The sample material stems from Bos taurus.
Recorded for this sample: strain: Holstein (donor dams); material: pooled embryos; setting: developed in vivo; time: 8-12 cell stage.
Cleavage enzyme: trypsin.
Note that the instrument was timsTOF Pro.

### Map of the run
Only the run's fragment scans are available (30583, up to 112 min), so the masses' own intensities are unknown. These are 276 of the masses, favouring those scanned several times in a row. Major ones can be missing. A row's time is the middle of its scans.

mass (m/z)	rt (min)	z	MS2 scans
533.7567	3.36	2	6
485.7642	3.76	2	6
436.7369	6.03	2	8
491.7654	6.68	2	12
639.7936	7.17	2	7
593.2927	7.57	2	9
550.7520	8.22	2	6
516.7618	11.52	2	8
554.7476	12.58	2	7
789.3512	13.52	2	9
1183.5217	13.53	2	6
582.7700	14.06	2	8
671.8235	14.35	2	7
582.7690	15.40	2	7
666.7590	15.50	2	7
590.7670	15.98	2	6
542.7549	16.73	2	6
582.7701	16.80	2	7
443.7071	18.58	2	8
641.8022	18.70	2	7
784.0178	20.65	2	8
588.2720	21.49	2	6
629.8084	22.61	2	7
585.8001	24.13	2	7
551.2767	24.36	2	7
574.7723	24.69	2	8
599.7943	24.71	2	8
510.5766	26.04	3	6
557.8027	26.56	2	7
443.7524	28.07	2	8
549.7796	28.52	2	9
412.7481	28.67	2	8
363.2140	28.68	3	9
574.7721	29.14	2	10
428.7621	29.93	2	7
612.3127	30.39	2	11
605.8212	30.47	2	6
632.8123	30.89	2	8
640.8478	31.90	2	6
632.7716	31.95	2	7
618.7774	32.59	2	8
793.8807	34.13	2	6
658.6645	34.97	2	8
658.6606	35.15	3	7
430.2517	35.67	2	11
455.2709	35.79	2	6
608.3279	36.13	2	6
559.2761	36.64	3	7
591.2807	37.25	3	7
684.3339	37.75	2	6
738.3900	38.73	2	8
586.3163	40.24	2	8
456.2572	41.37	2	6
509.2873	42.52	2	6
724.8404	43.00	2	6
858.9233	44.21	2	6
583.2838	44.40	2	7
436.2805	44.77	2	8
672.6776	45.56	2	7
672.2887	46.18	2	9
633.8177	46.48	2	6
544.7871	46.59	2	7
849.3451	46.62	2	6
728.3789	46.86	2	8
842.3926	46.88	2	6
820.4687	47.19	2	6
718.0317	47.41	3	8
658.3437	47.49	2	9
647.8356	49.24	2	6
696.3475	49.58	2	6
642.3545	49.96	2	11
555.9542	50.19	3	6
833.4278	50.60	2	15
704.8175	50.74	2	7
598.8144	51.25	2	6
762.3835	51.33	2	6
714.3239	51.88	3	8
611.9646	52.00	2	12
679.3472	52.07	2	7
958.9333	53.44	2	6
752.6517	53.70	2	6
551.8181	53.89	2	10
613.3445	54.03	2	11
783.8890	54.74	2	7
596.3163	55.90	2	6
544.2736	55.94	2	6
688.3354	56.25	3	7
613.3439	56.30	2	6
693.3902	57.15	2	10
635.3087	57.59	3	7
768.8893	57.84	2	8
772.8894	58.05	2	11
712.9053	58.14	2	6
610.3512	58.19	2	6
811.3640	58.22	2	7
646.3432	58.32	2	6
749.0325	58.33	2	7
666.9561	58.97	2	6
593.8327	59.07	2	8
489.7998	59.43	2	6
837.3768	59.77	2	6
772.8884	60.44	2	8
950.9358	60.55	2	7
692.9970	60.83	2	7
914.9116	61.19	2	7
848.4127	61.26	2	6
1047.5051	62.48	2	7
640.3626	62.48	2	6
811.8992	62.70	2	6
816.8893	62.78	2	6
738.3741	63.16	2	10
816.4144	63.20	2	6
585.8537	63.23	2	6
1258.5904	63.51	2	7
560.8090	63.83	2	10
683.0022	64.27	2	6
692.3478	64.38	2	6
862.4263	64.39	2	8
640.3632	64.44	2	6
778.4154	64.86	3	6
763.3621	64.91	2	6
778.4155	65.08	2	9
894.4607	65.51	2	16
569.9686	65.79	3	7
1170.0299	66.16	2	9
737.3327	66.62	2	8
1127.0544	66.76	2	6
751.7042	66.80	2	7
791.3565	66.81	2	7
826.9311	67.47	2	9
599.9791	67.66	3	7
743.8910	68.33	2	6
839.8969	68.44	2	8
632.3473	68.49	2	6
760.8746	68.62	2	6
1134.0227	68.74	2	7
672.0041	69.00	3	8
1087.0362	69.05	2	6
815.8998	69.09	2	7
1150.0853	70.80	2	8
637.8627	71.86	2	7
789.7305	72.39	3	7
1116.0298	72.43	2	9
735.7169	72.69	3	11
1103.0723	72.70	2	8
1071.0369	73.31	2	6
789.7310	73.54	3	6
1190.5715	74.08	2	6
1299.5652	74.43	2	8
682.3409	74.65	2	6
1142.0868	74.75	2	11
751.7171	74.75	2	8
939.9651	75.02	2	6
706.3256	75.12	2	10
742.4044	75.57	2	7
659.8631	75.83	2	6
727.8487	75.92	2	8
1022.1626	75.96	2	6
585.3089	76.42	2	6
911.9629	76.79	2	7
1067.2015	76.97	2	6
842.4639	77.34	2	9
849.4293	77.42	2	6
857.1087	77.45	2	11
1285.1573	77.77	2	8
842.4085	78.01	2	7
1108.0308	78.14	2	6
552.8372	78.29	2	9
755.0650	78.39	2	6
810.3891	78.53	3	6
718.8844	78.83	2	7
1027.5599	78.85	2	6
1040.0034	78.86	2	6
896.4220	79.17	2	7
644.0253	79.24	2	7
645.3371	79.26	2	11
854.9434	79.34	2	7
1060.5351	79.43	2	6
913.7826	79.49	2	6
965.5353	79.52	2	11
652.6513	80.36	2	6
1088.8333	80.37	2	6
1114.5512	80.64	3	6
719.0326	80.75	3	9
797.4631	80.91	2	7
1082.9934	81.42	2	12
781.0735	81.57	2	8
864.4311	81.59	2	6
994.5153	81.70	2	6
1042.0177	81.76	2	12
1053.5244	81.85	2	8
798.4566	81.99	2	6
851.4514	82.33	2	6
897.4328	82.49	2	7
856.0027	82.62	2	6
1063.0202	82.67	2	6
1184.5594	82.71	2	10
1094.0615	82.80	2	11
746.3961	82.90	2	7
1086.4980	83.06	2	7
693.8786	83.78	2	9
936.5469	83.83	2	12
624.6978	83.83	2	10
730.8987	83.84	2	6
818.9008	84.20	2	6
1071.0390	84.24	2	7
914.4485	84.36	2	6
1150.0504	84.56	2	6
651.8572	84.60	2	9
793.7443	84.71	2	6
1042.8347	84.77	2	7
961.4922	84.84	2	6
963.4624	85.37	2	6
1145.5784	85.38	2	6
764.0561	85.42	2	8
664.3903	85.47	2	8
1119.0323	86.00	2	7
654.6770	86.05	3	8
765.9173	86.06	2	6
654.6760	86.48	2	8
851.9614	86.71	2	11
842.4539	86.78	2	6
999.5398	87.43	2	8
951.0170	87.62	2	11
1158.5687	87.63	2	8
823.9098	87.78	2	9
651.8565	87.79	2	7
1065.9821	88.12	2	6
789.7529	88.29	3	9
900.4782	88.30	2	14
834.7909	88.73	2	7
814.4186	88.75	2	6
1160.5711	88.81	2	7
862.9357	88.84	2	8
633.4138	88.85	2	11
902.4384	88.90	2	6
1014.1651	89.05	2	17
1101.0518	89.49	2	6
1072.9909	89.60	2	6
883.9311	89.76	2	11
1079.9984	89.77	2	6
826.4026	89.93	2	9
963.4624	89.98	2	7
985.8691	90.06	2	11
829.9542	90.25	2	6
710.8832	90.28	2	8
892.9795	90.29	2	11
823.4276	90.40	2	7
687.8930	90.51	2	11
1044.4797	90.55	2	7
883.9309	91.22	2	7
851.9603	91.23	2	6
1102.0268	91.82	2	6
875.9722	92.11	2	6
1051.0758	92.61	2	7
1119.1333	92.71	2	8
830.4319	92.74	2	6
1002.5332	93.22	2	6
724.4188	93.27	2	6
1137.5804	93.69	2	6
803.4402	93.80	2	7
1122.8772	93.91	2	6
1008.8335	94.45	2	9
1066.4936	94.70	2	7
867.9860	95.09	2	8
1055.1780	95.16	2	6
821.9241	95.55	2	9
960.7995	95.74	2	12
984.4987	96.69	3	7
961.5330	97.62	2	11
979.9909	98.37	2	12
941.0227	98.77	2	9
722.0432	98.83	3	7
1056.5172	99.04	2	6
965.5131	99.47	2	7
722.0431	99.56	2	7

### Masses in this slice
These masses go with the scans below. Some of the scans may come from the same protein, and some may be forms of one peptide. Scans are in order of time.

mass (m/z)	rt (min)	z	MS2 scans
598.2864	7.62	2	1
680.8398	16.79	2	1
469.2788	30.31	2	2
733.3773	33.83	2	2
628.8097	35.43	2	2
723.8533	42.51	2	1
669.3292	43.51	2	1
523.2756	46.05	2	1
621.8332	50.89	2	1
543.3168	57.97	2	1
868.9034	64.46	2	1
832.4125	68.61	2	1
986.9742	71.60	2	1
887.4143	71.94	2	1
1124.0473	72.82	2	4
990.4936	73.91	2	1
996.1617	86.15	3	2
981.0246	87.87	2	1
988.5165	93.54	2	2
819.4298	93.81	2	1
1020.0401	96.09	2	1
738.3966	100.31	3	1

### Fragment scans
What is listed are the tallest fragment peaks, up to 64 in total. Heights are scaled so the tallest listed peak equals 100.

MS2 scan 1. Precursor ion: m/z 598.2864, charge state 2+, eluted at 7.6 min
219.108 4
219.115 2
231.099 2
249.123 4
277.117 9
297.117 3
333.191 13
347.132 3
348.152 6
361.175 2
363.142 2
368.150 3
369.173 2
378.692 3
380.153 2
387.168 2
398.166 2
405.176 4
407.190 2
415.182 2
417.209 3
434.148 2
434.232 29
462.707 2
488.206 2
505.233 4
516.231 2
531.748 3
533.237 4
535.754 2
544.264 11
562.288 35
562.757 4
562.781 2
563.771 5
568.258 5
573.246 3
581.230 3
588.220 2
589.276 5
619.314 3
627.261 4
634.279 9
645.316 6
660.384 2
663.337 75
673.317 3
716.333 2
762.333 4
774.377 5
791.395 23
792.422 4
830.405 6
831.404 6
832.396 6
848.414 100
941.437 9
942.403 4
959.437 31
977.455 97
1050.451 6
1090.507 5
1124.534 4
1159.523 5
Top candidate: AFEGQTQTGTR, high, 99%
Protein: Solute carrier family 2, facilitated glucose transporter member 3 (SLC2A3, P58352)
Assigned peaks:
* 333.191 = y3 +GTR
* 434.232 = y4 +T
* 562.288 = y5 +Q
* 663.337 = y6 +T
* 791.395 = y7 +Q
* 848.414 = y8 +G
* 977.455 = y9 +E
* 1124.534 = y10 +F
* 562.781 = y10^2
* 219.115 = b2 +AF
* 348.152 = b3 +E
* 405.176 = b4 +G
* 533.237 = b5 +Q
* 634.279 = b6 +T
* 762.333 = b7 +Q
* 417.209 = y4-17
* 645.316 = y6-18
* 774.377 = y7-17
* 830.405 = y8-18
* 831.404 = y8-17
* 959.437 = y9-18
* 387.168 = b4-18
* 505.233 = a5
* 589.276 = precursor-18^2
* 249.123 = FE-28 internal
* 277.117 = FE internal

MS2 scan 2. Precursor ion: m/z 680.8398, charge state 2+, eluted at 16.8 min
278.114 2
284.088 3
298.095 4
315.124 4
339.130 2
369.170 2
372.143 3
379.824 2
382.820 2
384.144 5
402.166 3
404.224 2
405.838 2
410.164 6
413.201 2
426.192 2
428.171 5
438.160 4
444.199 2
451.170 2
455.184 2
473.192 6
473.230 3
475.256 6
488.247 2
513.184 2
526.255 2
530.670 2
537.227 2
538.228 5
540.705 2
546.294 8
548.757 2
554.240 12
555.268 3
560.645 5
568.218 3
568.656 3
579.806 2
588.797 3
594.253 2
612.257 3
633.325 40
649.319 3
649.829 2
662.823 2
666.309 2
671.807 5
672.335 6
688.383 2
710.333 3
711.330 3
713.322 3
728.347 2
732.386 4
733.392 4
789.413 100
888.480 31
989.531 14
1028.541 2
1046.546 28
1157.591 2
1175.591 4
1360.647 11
Top candidate: ANEGTVGVSAATQR, high, 99%
Protein: Alkaline phosphatase, tissue-nonspecific isozyme (ALPL, P09487)
Assigned peaks:
* 404.224 = y3 +TQR
* 475.256 = y4 +A
* 546.294 = y5 +A
* 633.325 = y6 +S
* 732.386 = y7 +V
* 789.413 = y8 +G
* 888.480 = y9 +V
* 989.531 = y10 +T
* 1046.546 = y11 +G
* 1175.591 = y12 +E
* 315.124 = b3 +ANE
* 372.143 = b4 +G
* 473.192 = b5 +T
* 728.347 = b8 +VGV
* 1028.541 = y11-18
* 1157.591 = y12-18
* 298.095 = b3-17
* 455.184 = b5-18
* 612.257 = b7-17
* 710.333 = b8-18
* 711.330 = b8-17

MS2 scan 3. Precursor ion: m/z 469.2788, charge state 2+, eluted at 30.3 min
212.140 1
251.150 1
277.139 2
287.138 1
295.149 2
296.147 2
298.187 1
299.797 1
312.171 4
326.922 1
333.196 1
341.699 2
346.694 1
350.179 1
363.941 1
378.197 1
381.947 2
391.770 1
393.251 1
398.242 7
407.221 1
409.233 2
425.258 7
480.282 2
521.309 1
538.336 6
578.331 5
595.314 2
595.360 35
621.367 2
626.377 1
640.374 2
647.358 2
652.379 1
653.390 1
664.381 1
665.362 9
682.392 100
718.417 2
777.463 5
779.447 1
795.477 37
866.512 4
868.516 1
Top candidate: AALSGLLHR, high, 99%
Protein: Trifunctional enzyme subunit beta, mitochondrial (HADHB, O46629)
Assigned peaks:
* 312.171 = y2 +HR
* 425.258 = y3 +L
* 538.336 = y4 +L
* 595.360 = y5 +G
* 298.187 = y5^2
* 682.392 = y6 +S
* 341.699 = y6^2
* 795.477 = y7 +L
* 398.242 = y7^2
* 866.512 = y8 +A
* 626.377 = b7
* 295.149 = y2-17
* 521.309 = y4-17
* 578.331 = y5-17
* 664.381 = y6-18
* 665.362 = y6-17
* 777.463 = y7-18
* 251.150 = LH internal

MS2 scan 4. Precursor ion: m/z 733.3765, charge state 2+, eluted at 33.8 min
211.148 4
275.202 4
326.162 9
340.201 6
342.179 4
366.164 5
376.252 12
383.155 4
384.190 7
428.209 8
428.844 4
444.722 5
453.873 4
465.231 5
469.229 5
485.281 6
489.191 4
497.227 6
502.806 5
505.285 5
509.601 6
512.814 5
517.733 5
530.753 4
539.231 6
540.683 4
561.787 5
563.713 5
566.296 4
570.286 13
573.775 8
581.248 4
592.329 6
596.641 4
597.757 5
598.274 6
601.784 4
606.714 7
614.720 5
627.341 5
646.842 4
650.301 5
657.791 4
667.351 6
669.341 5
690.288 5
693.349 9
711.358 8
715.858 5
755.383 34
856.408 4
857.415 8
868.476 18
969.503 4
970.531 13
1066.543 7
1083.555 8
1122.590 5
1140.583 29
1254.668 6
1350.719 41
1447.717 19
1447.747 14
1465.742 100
Top candidate: DPLGNTIYSETKK, high, 99%
Protein: Transmembrane emp24 protein transport domain containing 3 (TMED3, A2VDW4)
Assigned peaks:
* 275.202 = y2 +KK
* 376.252 = y3 +T
* 505.285 = y4 +E
* 592.329 = y5 +S
* 755.383 = y6 +Y
* 868.476 = y7 +I
* 969.503 = y8 +T
* 1083.555 = y9 +N
* 1140.583 = y10 +G
* 627.341 = y11^2 +L
* 1350.719 = y12 +P
* 326.162 = b3 +DPL
* 497.227 = b5 +GN
* 598.274 = b6 +T
* 711.358 = b7 +I
* 1066.543 = y9-17
* 1122.590 = y10-18
* 561.787 = y10-18^2
* 667.351 = y12-17^2
* 581.248 = b6-17
* 693.349 = b7-18
* 856.408 = b8-18
* 857.415 = b8-17
* 570.286 = a6
* 1465.742 = precursor
* 465.231 = TIYS internal

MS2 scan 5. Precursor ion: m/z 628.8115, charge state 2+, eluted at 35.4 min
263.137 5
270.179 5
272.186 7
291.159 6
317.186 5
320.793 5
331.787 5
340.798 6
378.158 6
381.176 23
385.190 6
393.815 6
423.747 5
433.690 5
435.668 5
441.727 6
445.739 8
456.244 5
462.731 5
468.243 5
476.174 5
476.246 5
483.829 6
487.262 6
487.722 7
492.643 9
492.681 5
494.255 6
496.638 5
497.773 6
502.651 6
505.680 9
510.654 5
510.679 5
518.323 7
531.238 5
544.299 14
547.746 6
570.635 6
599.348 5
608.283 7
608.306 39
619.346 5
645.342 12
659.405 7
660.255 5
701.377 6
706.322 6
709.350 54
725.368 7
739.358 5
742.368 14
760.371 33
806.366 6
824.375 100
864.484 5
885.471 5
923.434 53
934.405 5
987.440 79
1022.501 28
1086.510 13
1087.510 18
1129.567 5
Top candidate: GIVYDTGGLSM(ox)K, high, 99%
Protein: Probable aminopeptidase NPEPL1 (NPEPL1, A0AAF6DME4)
Assigned peaks:
* 381.176 = y3 +SM(ox)K
* 494.255 = y4 +L
* 608.306 = y6 +GG
* 709.350 = y7 +T
* 824.375 = y8 +D
* 987.440 = y9 +Y
* 1086.510 = y10 +V
* 270.179 = b3 +GIV
* 706.322 = b7
* 476.246 = y4-18
* 806.366 = y8-18
* 923.434 = y9-64
* 1022.501 = y10-64
* 263.137 = VY internal
* 1087.510 = y10 iso1

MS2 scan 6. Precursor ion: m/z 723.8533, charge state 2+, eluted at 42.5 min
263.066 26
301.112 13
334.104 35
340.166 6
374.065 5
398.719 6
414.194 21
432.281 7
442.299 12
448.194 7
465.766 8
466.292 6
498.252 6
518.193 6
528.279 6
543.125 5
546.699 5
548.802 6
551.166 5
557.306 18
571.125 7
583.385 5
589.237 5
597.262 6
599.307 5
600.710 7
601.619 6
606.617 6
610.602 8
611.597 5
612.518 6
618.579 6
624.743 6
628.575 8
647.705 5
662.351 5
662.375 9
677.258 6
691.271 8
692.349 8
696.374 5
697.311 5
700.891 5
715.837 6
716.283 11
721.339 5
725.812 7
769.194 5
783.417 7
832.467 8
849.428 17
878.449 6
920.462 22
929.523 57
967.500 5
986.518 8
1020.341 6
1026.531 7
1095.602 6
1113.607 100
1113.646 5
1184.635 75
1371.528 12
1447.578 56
Top candidate: DM(ox)APSPGIETTLAK, fairly high, 90%
Protein: Microtubule-associated protein 4 (MAP4, P36225)
Assigned peaks:
* 432.281 = y4
* 662.375 = y6 +ET
* 832.467 = y8 +GI
* 929.523 = y9 +P
* 1113.607 = y11 +PS
* 557.306 = y11^2
* 1184.635 = y12 +A
* 263.066 = b2 +DM(ox)
* 334.104 = b3 +A
* 518.193 = b5 +PS
* 1095.602 = y11-18
* 548.802 = y11-17^2
* 498.252 = PGIET internal

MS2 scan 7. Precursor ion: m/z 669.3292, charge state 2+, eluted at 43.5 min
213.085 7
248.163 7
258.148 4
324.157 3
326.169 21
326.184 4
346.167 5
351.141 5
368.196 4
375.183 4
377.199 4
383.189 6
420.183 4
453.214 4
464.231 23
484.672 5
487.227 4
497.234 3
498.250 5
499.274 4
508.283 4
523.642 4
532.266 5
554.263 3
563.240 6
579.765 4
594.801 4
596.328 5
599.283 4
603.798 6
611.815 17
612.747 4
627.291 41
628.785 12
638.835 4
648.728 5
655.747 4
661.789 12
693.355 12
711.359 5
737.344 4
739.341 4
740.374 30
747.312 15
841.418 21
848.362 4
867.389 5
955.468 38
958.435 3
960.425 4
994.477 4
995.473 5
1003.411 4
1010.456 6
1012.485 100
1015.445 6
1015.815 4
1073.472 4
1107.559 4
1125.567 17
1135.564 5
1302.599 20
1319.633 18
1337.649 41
Relative to scan 4, the neutral mass is about 128.09 Da lighter. Shared peaks include that scan's b3, b5 and b7. Shifted by that mass: scan 4's y4 to 377.199 (y3 here), y5 to 464.231 (y4 here), y6 to 627.291 (y5 here), y7 to 740.374 (y6 here), y8 to 841.418 (y7 here).
Top candidate: DPLGNTIYSETK, high, 99%
Protein: Transmembrane emp24 protein transport domain containing 3 (TMED3, A2VDW4)
Assigned peaks:
* 377.199 = y3 +ETK
* 464.231 = y4 +S
* 627.291 = y5 +Y
* 740.374 = y6 +I
* 841.418 = y7 +T
* 955.468 = y8 +N
* 1012.485 = y9 +G
* 1125.567 = y10 +L
* 611.815 = y11^2 +P
* 213.085 = b2 +DP
* 326.169 = b3 +L
* 383.189 = b4 +G
* 497.234 = b5 +N
* 711.359 = b7 +TI
* 994.477 = y9-18
* 1107.559 = y10-18
* 693.355 = b7-18
* 1073.472 = b10-17
* 1337.649 = precursor
* 995.473 = y9-18 iso1

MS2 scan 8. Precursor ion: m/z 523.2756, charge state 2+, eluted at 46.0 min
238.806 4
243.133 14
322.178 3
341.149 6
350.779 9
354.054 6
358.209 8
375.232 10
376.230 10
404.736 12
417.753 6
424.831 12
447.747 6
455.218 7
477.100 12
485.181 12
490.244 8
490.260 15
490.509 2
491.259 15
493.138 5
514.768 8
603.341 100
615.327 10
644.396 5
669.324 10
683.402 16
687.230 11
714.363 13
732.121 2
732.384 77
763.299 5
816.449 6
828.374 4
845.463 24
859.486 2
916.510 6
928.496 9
Top candidate: EALELDSIR, high, 99%
Protein: ADP-ribosylation factor-like protein 2 (ARL2, Q2TA37)
Assigned peaks:
* 375.232 = y3 +SIR
* 490.260 = y4 +D
* 603.341 = y5 +L
* 732.384 = y6 +E
* 845.463 = y7 +L
* 916.510 = y8 +A
* 358.209 = y3-17
* 714.363 = y6-18
* 514.768 = precursor-17^2
* 243.133 = LE internal

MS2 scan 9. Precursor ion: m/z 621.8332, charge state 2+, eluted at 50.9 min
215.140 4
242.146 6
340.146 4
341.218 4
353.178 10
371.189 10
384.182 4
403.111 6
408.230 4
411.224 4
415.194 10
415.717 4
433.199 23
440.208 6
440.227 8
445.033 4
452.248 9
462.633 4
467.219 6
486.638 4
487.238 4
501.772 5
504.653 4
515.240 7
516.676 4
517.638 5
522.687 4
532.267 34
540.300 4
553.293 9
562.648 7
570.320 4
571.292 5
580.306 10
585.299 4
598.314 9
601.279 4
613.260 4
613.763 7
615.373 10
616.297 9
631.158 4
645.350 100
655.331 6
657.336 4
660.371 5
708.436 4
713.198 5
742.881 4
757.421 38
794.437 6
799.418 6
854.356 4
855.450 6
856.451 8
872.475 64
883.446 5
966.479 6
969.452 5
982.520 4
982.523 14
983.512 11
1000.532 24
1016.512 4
Top candidate: ELQNLLVEER, high, 99%
Protein: ADP-ribosylation factor-like protein 2 (ARL2, Q2TA37)
Assigned peaks:
* 433.199 = y3 +EER
* 532.267 = y4 +V
* 645.350 = y5 +L
* 872.475 = y7 +NL
* 1000.532 = y8 +Q
* 371.189 = b3 +ELQ
* 598.314 = b5 +NL
* 415.194 = y3-18
* 515.240 = y4-17
* 855.450 = y7-17
* 982.523 = y8-18
* 983.512 = y8-17
* 353.178 = b3-18
* 467.219 = b4-18
* 580.306 = b5-18
* 215.140 = a2
* 570.320 = a5
* 242.146 = LQ internal

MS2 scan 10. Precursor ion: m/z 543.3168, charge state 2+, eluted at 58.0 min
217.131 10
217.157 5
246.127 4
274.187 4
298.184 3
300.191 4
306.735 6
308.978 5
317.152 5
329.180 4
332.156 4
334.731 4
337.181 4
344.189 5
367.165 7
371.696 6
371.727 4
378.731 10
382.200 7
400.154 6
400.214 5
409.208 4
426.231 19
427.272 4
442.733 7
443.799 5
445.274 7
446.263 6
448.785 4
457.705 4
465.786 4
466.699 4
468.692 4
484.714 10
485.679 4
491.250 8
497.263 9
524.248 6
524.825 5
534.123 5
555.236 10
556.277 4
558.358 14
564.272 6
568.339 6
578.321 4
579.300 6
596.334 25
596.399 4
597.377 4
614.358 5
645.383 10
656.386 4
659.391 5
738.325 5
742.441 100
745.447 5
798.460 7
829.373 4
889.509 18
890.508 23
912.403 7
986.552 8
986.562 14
Top candidate: VPFPSLQAVK, high, 99%
Protein: Carboxypeptidase A1 (CPA1, P00730)
Assigned peaks:
* 445.274 = y4
* 558.358 = y5 +L
* 645.383 = y6 +S
* 742.441 = y7 +P
* 371.727 = y7^2
* 889.509 = y8 +F
* 986.562 = y9 +P
* 300.191 = y3-17
* 329.180 = SLQ internal
* 332.156 = FPS internal
* 400.214 = SLQA internal
* 426.231 = PSLQ internal
* 596.334 = PSLQAV internal

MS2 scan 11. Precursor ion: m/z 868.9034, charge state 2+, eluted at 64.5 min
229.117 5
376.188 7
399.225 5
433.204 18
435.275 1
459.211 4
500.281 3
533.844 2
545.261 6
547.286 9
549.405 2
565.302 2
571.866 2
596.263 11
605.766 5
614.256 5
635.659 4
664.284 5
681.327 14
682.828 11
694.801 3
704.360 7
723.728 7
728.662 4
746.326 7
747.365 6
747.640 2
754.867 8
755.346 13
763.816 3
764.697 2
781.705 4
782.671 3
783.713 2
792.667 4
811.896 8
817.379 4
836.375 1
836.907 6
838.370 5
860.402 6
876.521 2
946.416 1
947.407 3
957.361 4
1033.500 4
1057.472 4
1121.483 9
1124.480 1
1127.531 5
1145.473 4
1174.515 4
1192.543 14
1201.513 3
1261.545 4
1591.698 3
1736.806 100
Top candidate: DLFGLASSEHDLSM(ox)AK, high, 99%
Protein: DCC-interacting protein 13-beta (APPL2, Q1RMW4)
Assigned peaks:
* 565.302 = y5
* 817.379 = y7 +HD
* 946.416 = y8 +E
* 596.263 = y11^2 +ASS
* 681.327 = y13^2 +GL
* 754.867 = y14^2 +F
* 229.117 = b2 +DL
* 376.188 = b3 +F
* 433.204 = b4 +G
* 704.360 = b7 +LAS
* 547.286 = y5-18
* 1127.531 = y11-64
* 1174.515 = y11-17
* 836.907 = precursor-64^2
* 860.402 = precursor-17^2
* 1736.806 = precursor

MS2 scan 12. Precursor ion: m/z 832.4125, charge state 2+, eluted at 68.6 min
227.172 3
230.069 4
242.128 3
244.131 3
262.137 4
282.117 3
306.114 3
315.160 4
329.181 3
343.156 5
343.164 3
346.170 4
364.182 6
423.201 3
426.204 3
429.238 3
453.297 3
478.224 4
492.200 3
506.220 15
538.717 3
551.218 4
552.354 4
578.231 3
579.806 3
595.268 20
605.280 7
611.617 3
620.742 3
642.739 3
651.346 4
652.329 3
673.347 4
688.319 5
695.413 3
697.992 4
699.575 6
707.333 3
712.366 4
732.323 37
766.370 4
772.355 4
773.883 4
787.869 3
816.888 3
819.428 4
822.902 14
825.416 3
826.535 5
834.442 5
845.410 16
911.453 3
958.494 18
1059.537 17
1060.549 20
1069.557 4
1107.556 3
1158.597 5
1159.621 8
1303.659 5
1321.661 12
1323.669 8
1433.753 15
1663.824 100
Top candidate: NDIYVTLIHGEFDK, high, 99%
Protein: Dedicator of cytokinesis 5 (DOCK5, A0A3Q1MC59)
Assigned peaks:
* 262.137 = y2 +DK
* 595.268 = y5 +GEF
* 732.323 = y6 +H
* 845.410 = y7 +I
* 423.201 = y7^2
* 958.494 = y8 +L
* 1059.537 = y9 +T
* 1158.597 = y10 +V
* 579.806 = y10^2
* 1321.661 = y11 +Y
* 343.156 = b3 +NDI
* 506.220 = b4 +Y
* 605.280 = b5 +V
* 819.428 = b7 +TL
* 1069.557 = b9 +IH
* 244.131 = y2-18
* 1303.659 = y11-18
* 652.329 = y11-18^2
* 688.319 = b6-18
* 315.160 = a3
* 478.224 = a4
* 1663.824 = precursor
* 346.170 = YVT-18 internal
* 364.182 = YVT internal
* 1060.549 = y9 iso1

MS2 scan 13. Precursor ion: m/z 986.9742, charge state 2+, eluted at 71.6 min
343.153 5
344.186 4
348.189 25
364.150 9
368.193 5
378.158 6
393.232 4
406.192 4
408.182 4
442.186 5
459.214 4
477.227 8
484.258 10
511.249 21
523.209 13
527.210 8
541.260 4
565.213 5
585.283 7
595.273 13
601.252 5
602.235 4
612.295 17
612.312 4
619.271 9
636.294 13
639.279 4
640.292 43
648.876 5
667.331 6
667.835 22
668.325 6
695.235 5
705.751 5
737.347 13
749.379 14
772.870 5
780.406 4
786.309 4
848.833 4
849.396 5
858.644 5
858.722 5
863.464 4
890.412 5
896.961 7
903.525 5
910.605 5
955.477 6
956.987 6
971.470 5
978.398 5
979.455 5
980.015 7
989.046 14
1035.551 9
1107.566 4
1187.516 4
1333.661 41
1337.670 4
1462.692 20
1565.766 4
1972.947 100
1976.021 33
Top candidate: LYAYEPSDTALLLDNM(ox)K, high, 99%
Protein: Anterior gradient 2, protein disulphide isomerase family member (AGR2, F1N3J3)
Assigned peaks:
* 408.182 = y3 +NM(ox)K
* 523.209 = y4 +D
* 636.294 = y5 +L
* 749.379 = y6 +L
* 1333.661 = y12
* 667.331 = y12^2
* 1462.692 = y13 +E
* 348.189 = b3 +LYA
* 511.249 = b4 +Y
* 640.292 = b5 +E
* 737.347 = b6 +P
* 1337.670 = b12
* 1565.766 = b14 +LD
* 459.214 = y4-64
* 619.271 = y5-17
* 612.295 = a5
* 1972.947 = precursor
* 364.150 = AYE internal
* 527.210 = YAYE internal
* 585.283 = PSDTAL internal

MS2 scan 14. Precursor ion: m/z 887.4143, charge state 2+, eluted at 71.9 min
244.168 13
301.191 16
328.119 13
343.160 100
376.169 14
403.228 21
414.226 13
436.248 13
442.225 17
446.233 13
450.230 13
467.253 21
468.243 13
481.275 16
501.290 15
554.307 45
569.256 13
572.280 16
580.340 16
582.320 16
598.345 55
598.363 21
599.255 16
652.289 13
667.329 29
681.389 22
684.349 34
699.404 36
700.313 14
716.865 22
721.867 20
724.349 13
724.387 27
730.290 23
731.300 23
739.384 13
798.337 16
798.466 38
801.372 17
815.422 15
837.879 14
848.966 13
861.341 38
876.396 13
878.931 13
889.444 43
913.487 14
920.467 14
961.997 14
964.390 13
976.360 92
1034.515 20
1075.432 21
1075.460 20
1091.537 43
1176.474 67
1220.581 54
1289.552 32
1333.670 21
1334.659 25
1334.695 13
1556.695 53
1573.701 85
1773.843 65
Top candidate: TVVGQITVDMMYGGM(ox)R, fairly high, 95%; or TVVGQITVDMM(ox)YGGMR, very low, 5%
Same sequence; the site is what is uncertain.
Protein: Citrate synthase, mitochondrial (CS, Q29RK1)
Assigned peaks for the first candidate:
* 599.255 = y5
* 730.290 = y6 +M
* 861.341 = y7 +M
* 976.360 = y8 +D
* 1075.432 = y9 +V
* 1176.474 = y10 +T
* 1289.552 = y11 +I
* 1573.701 = y14 +VGQ
* 598.363 = b6
* 699.404 = b7 +T
* 798.466 = b8 +V
* 913.487 = b9 +D
* 700.313 = y12-18^2
* 1556.695 = y14-17
* 467.253 = b5-18
* 468.243 = b5-17
* 580.340 = b6-18
* 681.389 = b7-18

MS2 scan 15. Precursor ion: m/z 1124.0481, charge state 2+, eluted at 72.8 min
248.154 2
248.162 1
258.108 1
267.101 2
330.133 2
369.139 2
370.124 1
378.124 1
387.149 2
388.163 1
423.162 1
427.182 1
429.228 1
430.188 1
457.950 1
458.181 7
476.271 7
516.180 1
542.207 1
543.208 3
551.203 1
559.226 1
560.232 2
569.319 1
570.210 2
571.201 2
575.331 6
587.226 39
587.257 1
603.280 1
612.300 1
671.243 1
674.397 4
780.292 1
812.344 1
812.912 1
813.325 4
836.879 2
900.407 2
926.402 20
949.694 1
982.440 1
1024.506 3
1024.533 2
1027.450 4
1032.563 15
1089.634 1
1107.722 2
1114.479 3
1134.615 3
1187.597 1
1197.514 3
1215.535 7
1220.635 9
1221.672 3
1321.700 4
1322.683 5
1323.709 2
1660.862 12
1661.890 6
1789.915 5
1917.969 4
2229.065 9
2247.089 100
Top candidate: AEEQEPELTSTPNFVVEVTK, high, 99%
Protein: Complement component 1 Q subcomponent-binding protein, mitochondrial (C1QBP, Q3T0B6)
Assigned peaks:
* 248.162 = y2 +TK
* 476.271 = y4 +EV
* 575.331 = y5 +V
* 674.397 = y6 +V
* 1032.563 = y9 +PNF
* 1220.635 = y11 +ST
* 1321.700 = y12 +T
* 1660.862 = y15 +PEL
* 1789.915 = y16 +E
* 1917.969 = y17 +Q
* 330.133 = b3 +AEE
* 458.181 = b4 +Q
* 587.226 = b5 +E
* 813.325 = b7 +PE
* 926.402 = b8 +L
* 1027.450 = b9 +T
* 1114.479 = b10 +S
* 1215.535 = b11 +T
* 570.210 = b5-17
* 1197.514 = b11-18
* 430.188 = a4
* 2247.089 = precursor
* 258.108 = EQ internal
* 369.139 = EEQ-18 internal
* 387.149 = EEQ internal
* 429.228 = VEVT internal

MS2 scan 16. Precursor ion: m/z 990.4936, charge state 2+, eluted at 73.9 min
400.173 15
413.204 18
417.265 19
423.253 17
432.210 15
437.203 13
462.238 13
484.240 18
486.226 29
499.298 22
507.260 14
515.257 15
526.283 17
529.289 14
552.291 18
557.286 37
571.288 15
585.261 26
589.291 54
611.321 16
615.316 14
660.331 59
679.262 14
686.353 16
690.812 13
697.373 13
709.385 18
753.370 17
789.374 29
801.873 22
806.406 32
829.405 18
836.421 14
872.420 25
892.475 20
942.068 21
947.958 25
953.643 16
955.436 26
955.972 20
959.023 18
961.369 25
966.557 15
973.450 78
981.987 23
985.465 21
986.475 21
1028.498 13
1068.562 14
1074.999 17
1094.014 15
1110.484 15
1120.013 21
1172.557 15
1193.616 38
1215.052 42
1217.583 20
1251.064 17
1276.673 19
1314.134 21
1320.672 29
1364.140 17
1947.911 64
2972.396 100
Top candidate: EFLQAAETTPPSVGEYLK, fairly high, 90%
Protein: Peroxisomal N(1)-acetyl-spermine/spermidine oxidase (PAOX, Q865R1)
Assigned peaks:
* 423.253 = y3 +YLK
* 552.291 = y4 +E
* 892.475 = y8
* 1320.672 = y12
* 589.291 = b5
* 660.331 = b6 +A
* 789.374 = b7 +E
* 571.288 = b5-18
* 872.420 = b8-18
* 973.450 = b9-18
* 981.987 = precursor-17^2

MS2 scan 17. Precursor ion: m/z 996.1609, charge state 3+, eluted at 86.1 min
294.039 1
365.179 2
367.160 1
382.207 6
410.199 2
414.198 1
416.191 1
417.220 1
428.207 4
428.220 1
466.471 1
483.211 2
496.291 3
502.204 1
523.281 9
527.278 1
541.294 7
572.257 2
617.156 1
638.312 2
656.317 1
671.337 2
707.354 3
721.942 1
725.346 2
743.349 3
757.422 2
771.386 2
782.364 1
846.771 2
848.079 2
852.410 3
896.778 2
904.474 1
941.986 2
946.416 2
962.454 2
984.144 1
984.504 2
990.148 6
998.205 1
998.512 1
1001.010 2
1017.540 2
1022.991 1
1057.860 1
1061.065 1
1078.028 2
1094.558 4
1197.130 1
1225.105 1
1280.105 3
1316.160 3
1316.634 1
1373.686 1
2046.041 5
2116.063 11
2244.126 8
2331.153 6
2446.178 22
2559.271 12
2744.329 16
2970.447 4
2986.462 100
Top candidate: ELGGAIDSGAAYVLEQATSHIGNSTQAAVR, low, 60%
Protein: Atlastin GTPase 3 (ATL3, A0AAA9TZB6), if the peptide is right
Assigned peaks:
* 671.337 = y13^2
* 2116.063 = y20
* 2244.126 = y22 +GA
* 2331.153 = y23 +S
* 2446.178 = y24 +D
* 2559.271 = y25 +I
* 2744.329 = y28 +GGA
* 428.220 = b5
* 541.294 = b6 +I
* 656.317 = b7 +D
* 743.349 = b8 +S
* 998.512 = y10-18
* 410.199 = b5-18
* 523.281 = b6-18
* 638.312 = b7-18
* 725.346 = b8-18
* 782.364 = b9-18
* 990.148 = precursor-18^3
* 2986.462 = precursor

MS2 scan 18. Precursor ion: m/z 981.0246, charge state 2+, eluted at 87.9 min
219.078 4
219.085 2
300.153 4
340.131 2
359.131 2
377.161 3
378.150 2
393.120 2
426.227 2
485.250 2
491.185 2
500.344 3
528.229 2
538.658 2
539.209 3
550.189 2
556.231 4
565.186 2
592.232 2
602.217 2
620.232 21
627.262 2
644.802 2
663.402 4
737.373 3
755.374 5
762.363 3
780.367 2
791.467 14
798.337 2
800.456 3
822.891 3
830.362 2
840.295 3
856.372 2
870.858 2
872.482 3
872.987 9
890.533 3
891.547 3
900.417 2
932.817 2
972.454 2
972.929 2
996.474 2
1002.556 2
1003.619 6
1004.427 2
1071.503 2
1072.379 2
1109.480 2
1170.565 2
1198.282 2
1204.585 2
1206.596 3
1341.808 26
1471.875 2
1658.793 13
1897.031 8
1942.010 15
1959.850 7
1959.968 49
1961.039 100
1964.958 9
Top candidate: M(ox)AASGGEPQILVQYLVLR, fairly high, 90%
Protein: Putative peptidyl-tRNA hydrolase PTRHD1 (PTRHD1, Q3SZ85)
Assigned peaks:
* 500.344 = y4
* 663.402 = y5 +Y
* 791.467 = y6 +Q
* 890.533 = y7 +V
* 1003.619 = y8 +L
* 1341.808 = y11 +PQI
* 219.078 = b2 +M(ox)A
* 491.185 = b6
* 620.232 = b7 +E
* 1071.503 = b11
* 1170.565 = b12 +V
* 359.131 = b4-18
* 556.231 = b7-64
* 602.217 = b7-18
* 592.232 = a7
* 1961.039 = precursor

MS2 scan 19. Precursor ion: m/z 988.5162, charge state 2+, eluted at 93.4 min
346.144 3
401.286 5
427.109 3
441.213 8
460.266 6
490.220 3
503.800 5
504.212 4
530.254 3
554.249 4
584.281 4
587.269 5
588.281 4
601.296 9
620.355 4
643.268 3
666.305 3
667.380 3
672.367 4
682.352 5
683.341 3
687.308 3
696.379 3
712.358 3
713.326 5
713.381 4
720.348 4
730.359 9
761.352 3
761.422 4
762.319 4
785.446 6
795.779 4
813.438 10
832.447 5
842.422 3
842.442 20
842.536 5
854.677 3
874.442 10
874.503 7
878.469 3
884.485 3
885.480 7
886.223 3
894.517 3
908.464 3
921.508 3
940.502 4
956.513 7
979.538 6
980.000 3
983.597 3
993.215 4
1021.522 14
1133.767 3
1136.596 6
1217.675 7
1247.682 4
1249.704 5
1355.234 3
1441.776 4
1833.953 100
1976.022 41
Top candidate: AAPM(ox)TLQLIFLDGEEALK, fairly high, 90%
Protein: Glutaminyl-peptide cyclotransferase-like protein (QPCTL, Q0V8G3)
Assigned peaks:
* 460.266 = y4
* 761.352 = y7 +DGE
* 874.442 = y8 +L
* 1021.522 = y9 +F
* 1247.682 = y11 +LI
* 1833.953 = y16
* 601.296 = b6
* 842.442 = b8 +QL
* 908.464 = y16-18^2
* 956.513 = precursor-64^2
* 980.000 = precursor-17^2
* 1976.022 = precursor

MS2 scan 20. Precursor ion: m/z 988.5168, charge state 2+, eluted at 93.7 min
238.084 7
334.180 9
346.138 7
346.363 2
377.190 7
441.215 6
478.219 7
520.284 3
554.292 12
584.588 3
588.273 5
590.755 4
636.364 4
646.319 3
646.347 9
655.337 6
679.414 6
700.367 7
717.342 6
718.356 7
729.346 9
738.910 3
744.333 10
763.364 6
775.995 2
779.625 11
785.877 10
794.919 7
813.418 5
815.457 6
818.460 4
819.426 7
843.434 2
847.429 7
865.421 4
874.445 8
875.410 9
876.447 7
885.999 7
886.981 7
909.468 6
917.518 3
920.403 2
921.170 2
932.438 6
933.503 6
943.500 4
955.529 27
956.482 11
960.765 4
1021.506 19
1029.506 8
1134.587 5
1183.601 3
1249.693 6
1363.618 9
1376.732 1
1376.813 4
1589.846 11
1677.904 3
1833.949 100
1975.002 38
Same precursor as scan 19 and at about the same time. Recurring here: that scan's y8, y9 and y16.
Top candidate: AAPM(ox)TLQLIFLDGEEALK, fairly high, 90%
Protein: Glutaminyl-peptide cyclotransferase-like protein (QPCTL, Q0V8G3)
Assigned peaks:
* 646.347 = y6
* 874.445 = y8 +LD
* 1021.506 = y9 +F
* 1134.587 = y10 +I
* 1589.846 = y14
* 1833.949 = y16 +PM(ox)
* 729.346 = b7
* 955.529 = b9 +LI
* 744.333 = y7-17
* 346.138 = PM(ox)T internal
* 700.367 = PM(ox)TLQL internal

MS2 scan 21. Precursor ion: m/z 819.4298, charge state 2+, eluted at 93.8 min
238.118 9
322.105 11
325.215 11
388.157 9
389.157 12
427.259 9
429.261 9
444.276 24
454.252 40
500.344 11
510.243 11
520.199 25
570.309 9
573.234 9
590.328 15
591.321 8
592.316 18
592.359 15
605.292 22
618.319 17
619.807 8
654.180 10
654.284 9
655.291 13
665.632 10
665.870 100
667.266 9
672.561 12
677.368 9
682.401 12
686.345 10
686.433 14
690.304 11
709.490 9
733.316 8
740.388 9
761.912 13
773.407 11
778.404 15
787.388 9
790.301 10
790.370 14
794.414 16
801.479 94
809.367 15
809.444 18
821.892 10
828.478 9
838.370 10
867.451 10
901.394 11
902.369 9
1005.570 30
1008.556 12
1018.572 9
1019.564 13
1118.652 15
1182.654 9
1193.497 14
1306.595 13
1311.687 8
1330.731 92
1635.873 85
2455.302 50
Top candidate: SGYPDLGFPLFPLSK, fairly high, 90%
Protein: (E3-independent) E2 ubiquitin-conjugating enzyme (UBE2O, F1N3I3)
Assigned peaks:
* 444.276 = y4
* 801.479 = y7 +PLF
* 1005.570 = y9 +GF
* 1118.652 = y10 +L
* 1330.731 = y12 +PD
* 665.870 = y12^2
* 520.199 = b5
* 690.304 = b7 +LG

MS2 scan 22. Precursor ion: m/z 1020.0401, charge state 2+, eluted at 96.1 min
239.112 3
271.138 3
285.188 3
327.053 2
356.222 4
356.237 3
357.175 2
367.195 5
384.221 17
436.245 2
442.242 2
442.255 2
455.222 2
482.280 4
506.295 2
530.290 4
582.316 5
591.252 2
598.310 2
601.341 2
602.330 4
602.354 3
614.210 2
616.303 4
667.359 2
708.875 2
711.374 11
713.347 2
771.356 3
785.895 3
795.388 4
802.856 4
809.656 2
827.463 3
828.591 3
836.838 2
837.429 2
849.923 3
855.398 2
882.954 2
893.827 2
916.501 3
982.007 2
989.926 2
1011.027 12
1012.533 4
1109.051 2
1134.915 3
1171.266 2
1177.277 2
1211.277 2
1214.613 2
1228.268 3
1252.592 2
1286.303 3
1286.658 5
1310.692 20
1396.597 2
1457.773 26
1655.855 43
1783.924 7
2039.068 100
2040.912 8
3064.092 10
Top candidate: LAAQPTFPEGSLFSLLYGK, fairly high, 90%
Protein: Armadillo repeat containing 10 (ARMC10, A0ABI0NM64)
Assigned peaks:
* 367.195 = y3 +YGK
* 827.463 = y7
* 1310.692 = y12
* 1457.773 = y13 +F
* 1655.855 = y15 +PT
* 1783.924 = y16 +Q
* 384.221 = b4
* 582.316 = b6 +PT
* 598.310 = y11-18^2
* 711.374 = b7-18
* 1011.027 = precursor-18^2
* 2039.068 = precursor
* 271.138 = AAQ internal

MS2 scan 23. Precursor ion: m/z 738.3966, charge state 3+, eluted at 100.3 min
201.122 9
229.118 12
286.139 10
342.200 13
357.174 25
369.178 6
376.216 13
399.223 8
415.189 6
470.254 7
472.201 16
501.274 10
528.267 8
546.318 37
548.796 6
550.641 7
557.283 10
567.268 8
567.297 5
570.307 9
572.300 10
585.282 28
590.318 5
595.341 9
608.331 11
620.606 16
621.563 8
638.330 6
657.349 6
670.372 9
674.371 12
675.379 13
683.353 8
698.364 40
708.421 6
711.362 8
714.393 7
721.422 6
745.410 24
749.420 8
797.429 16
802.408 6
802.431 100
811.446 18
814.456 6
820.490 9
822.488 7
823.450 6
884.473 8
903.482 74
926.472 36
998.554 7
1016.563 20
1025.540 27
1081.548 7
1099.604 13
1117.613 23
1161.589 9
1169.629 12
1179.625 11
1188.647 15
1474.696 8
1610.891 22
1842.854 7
Top candidate: DLGADIILDVATLTGAQGIATGK, high, 99%
Protein: Probable aminopeptidase NPEPL1 (NPEPL1, A0AAF6DME4)
Assigned peaks:
* 376.216 = y4
* 546.318 = y6 +GI
* 674.371 = y7 +Q
* 745.410 = y8 +A
* 802.431 = y9 +G
* 903.482 = y10 +T
* 1016.563 = y11 +L
* 1117.613 = y12 +T
* 1188.647 = y13 +A
* 229.118 = b2 +DL
* 286.139 = b3 +G
* 357.174 = b4 +A
* 472.201 = b5 +D
* 585.282 = b6 +I
* 698.364 = b7 +I
* 811.446 = b8 +L
* 926.472 = b9 +D
* 1025.540 = b10 +V
* 657.349 = y7-17
* 998.554 = y11-18
* 1099.604 = y12-18
* 749.420 = y16-18^2
* 1610.891 = y17-18
* 567.268 = b6-18
* 1179.625 = b12-18
* 201.122 = a2
* 670.372 = a7
* 342.200 = DII internal
* 399.223 = LDVA internal

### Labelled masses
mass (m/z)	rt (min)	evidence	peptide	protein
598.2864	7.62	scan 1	AFEGQTQTGTR	SLC2A3
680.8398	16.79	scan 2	ANEGTVGVSAATQR	ALPL
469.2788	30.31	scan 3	AALSGLLHR	HADHB
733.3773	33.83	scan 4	DPLGNTIYSETKK	TMED3
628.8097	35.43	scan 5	GIVYDTGGLSM(ox)K	NPEPL1
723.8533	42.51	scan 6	DM(ox)APSPGIETTLAK	MAP4
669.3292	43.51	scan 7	DPLGNTIYSETK	TMED3
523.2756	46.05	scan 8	EALELDSIR	ARL2
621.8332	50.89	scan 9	ELQNLLVEER	ARL2
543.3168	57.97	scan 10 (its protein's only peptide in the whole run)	VPFPSLQAVK	CPA1 (rests on one peptide)
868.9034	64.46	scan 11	DLFGLASSEHDLSM(ox)AK	APPL2
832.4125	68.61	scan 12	NDIYVTLIHGEFDK	DOCK5
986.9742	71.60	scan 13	LYAYEPSDTALLLDNM(ox)K	AGR2
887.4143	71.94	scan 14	TVVGQITVDMMYGGM(ox)R (site uncertain)	CS
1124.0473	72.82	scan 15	AEEQEPELTSTPNFVVEVTK	C1QBP
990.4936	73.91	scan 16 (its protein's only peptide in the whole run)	EFLQAAETTPPSVGEYLK	PAOX (rests on one peptide)
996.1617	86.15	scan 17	ELGGAIDSGAAYVLEQATSHIGNSTQAAVR (uncertain)	ATL3, if the peptide is right
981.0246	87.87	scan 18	M(ox)AASGGEPQILVQYLVLR	PTRHD1
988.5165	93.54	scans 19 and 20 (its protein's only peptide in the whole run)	AAPM(ox)TLQLIFLDGEEALK	QPCTL (rests on one peptide)
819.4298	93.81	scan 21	SGYPDLGFPLFPLSK	UBE2O
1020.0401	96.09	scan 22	LAAQPTFPEGSLFSLLYGK	ARMC10
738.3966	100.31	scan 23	DLGADIILDVATLTGAQGIATGK	NPEPL1

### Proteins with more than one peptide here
- Scans 4 and 7: 2 peptides of Transmembrane emp24 protein transport domain containing 3 (TMED3, A2VDW4). These scans cover residues 72-84 of its 218 residues.
- Scans 5 and 23: 2 peptides of Probable aminopeptidase NPEPL1 (NPEPL1, A0AAF6DME4). These scans cover residues 261-272 and 359-381 of its 699 residues.
- Scans 8 and 9: 2 peptides of ADP-ribosylation factor-like protein 2 (ARL2, Q2TA37). These scans cover residues 105-114 and 140-148 of its 184 residues.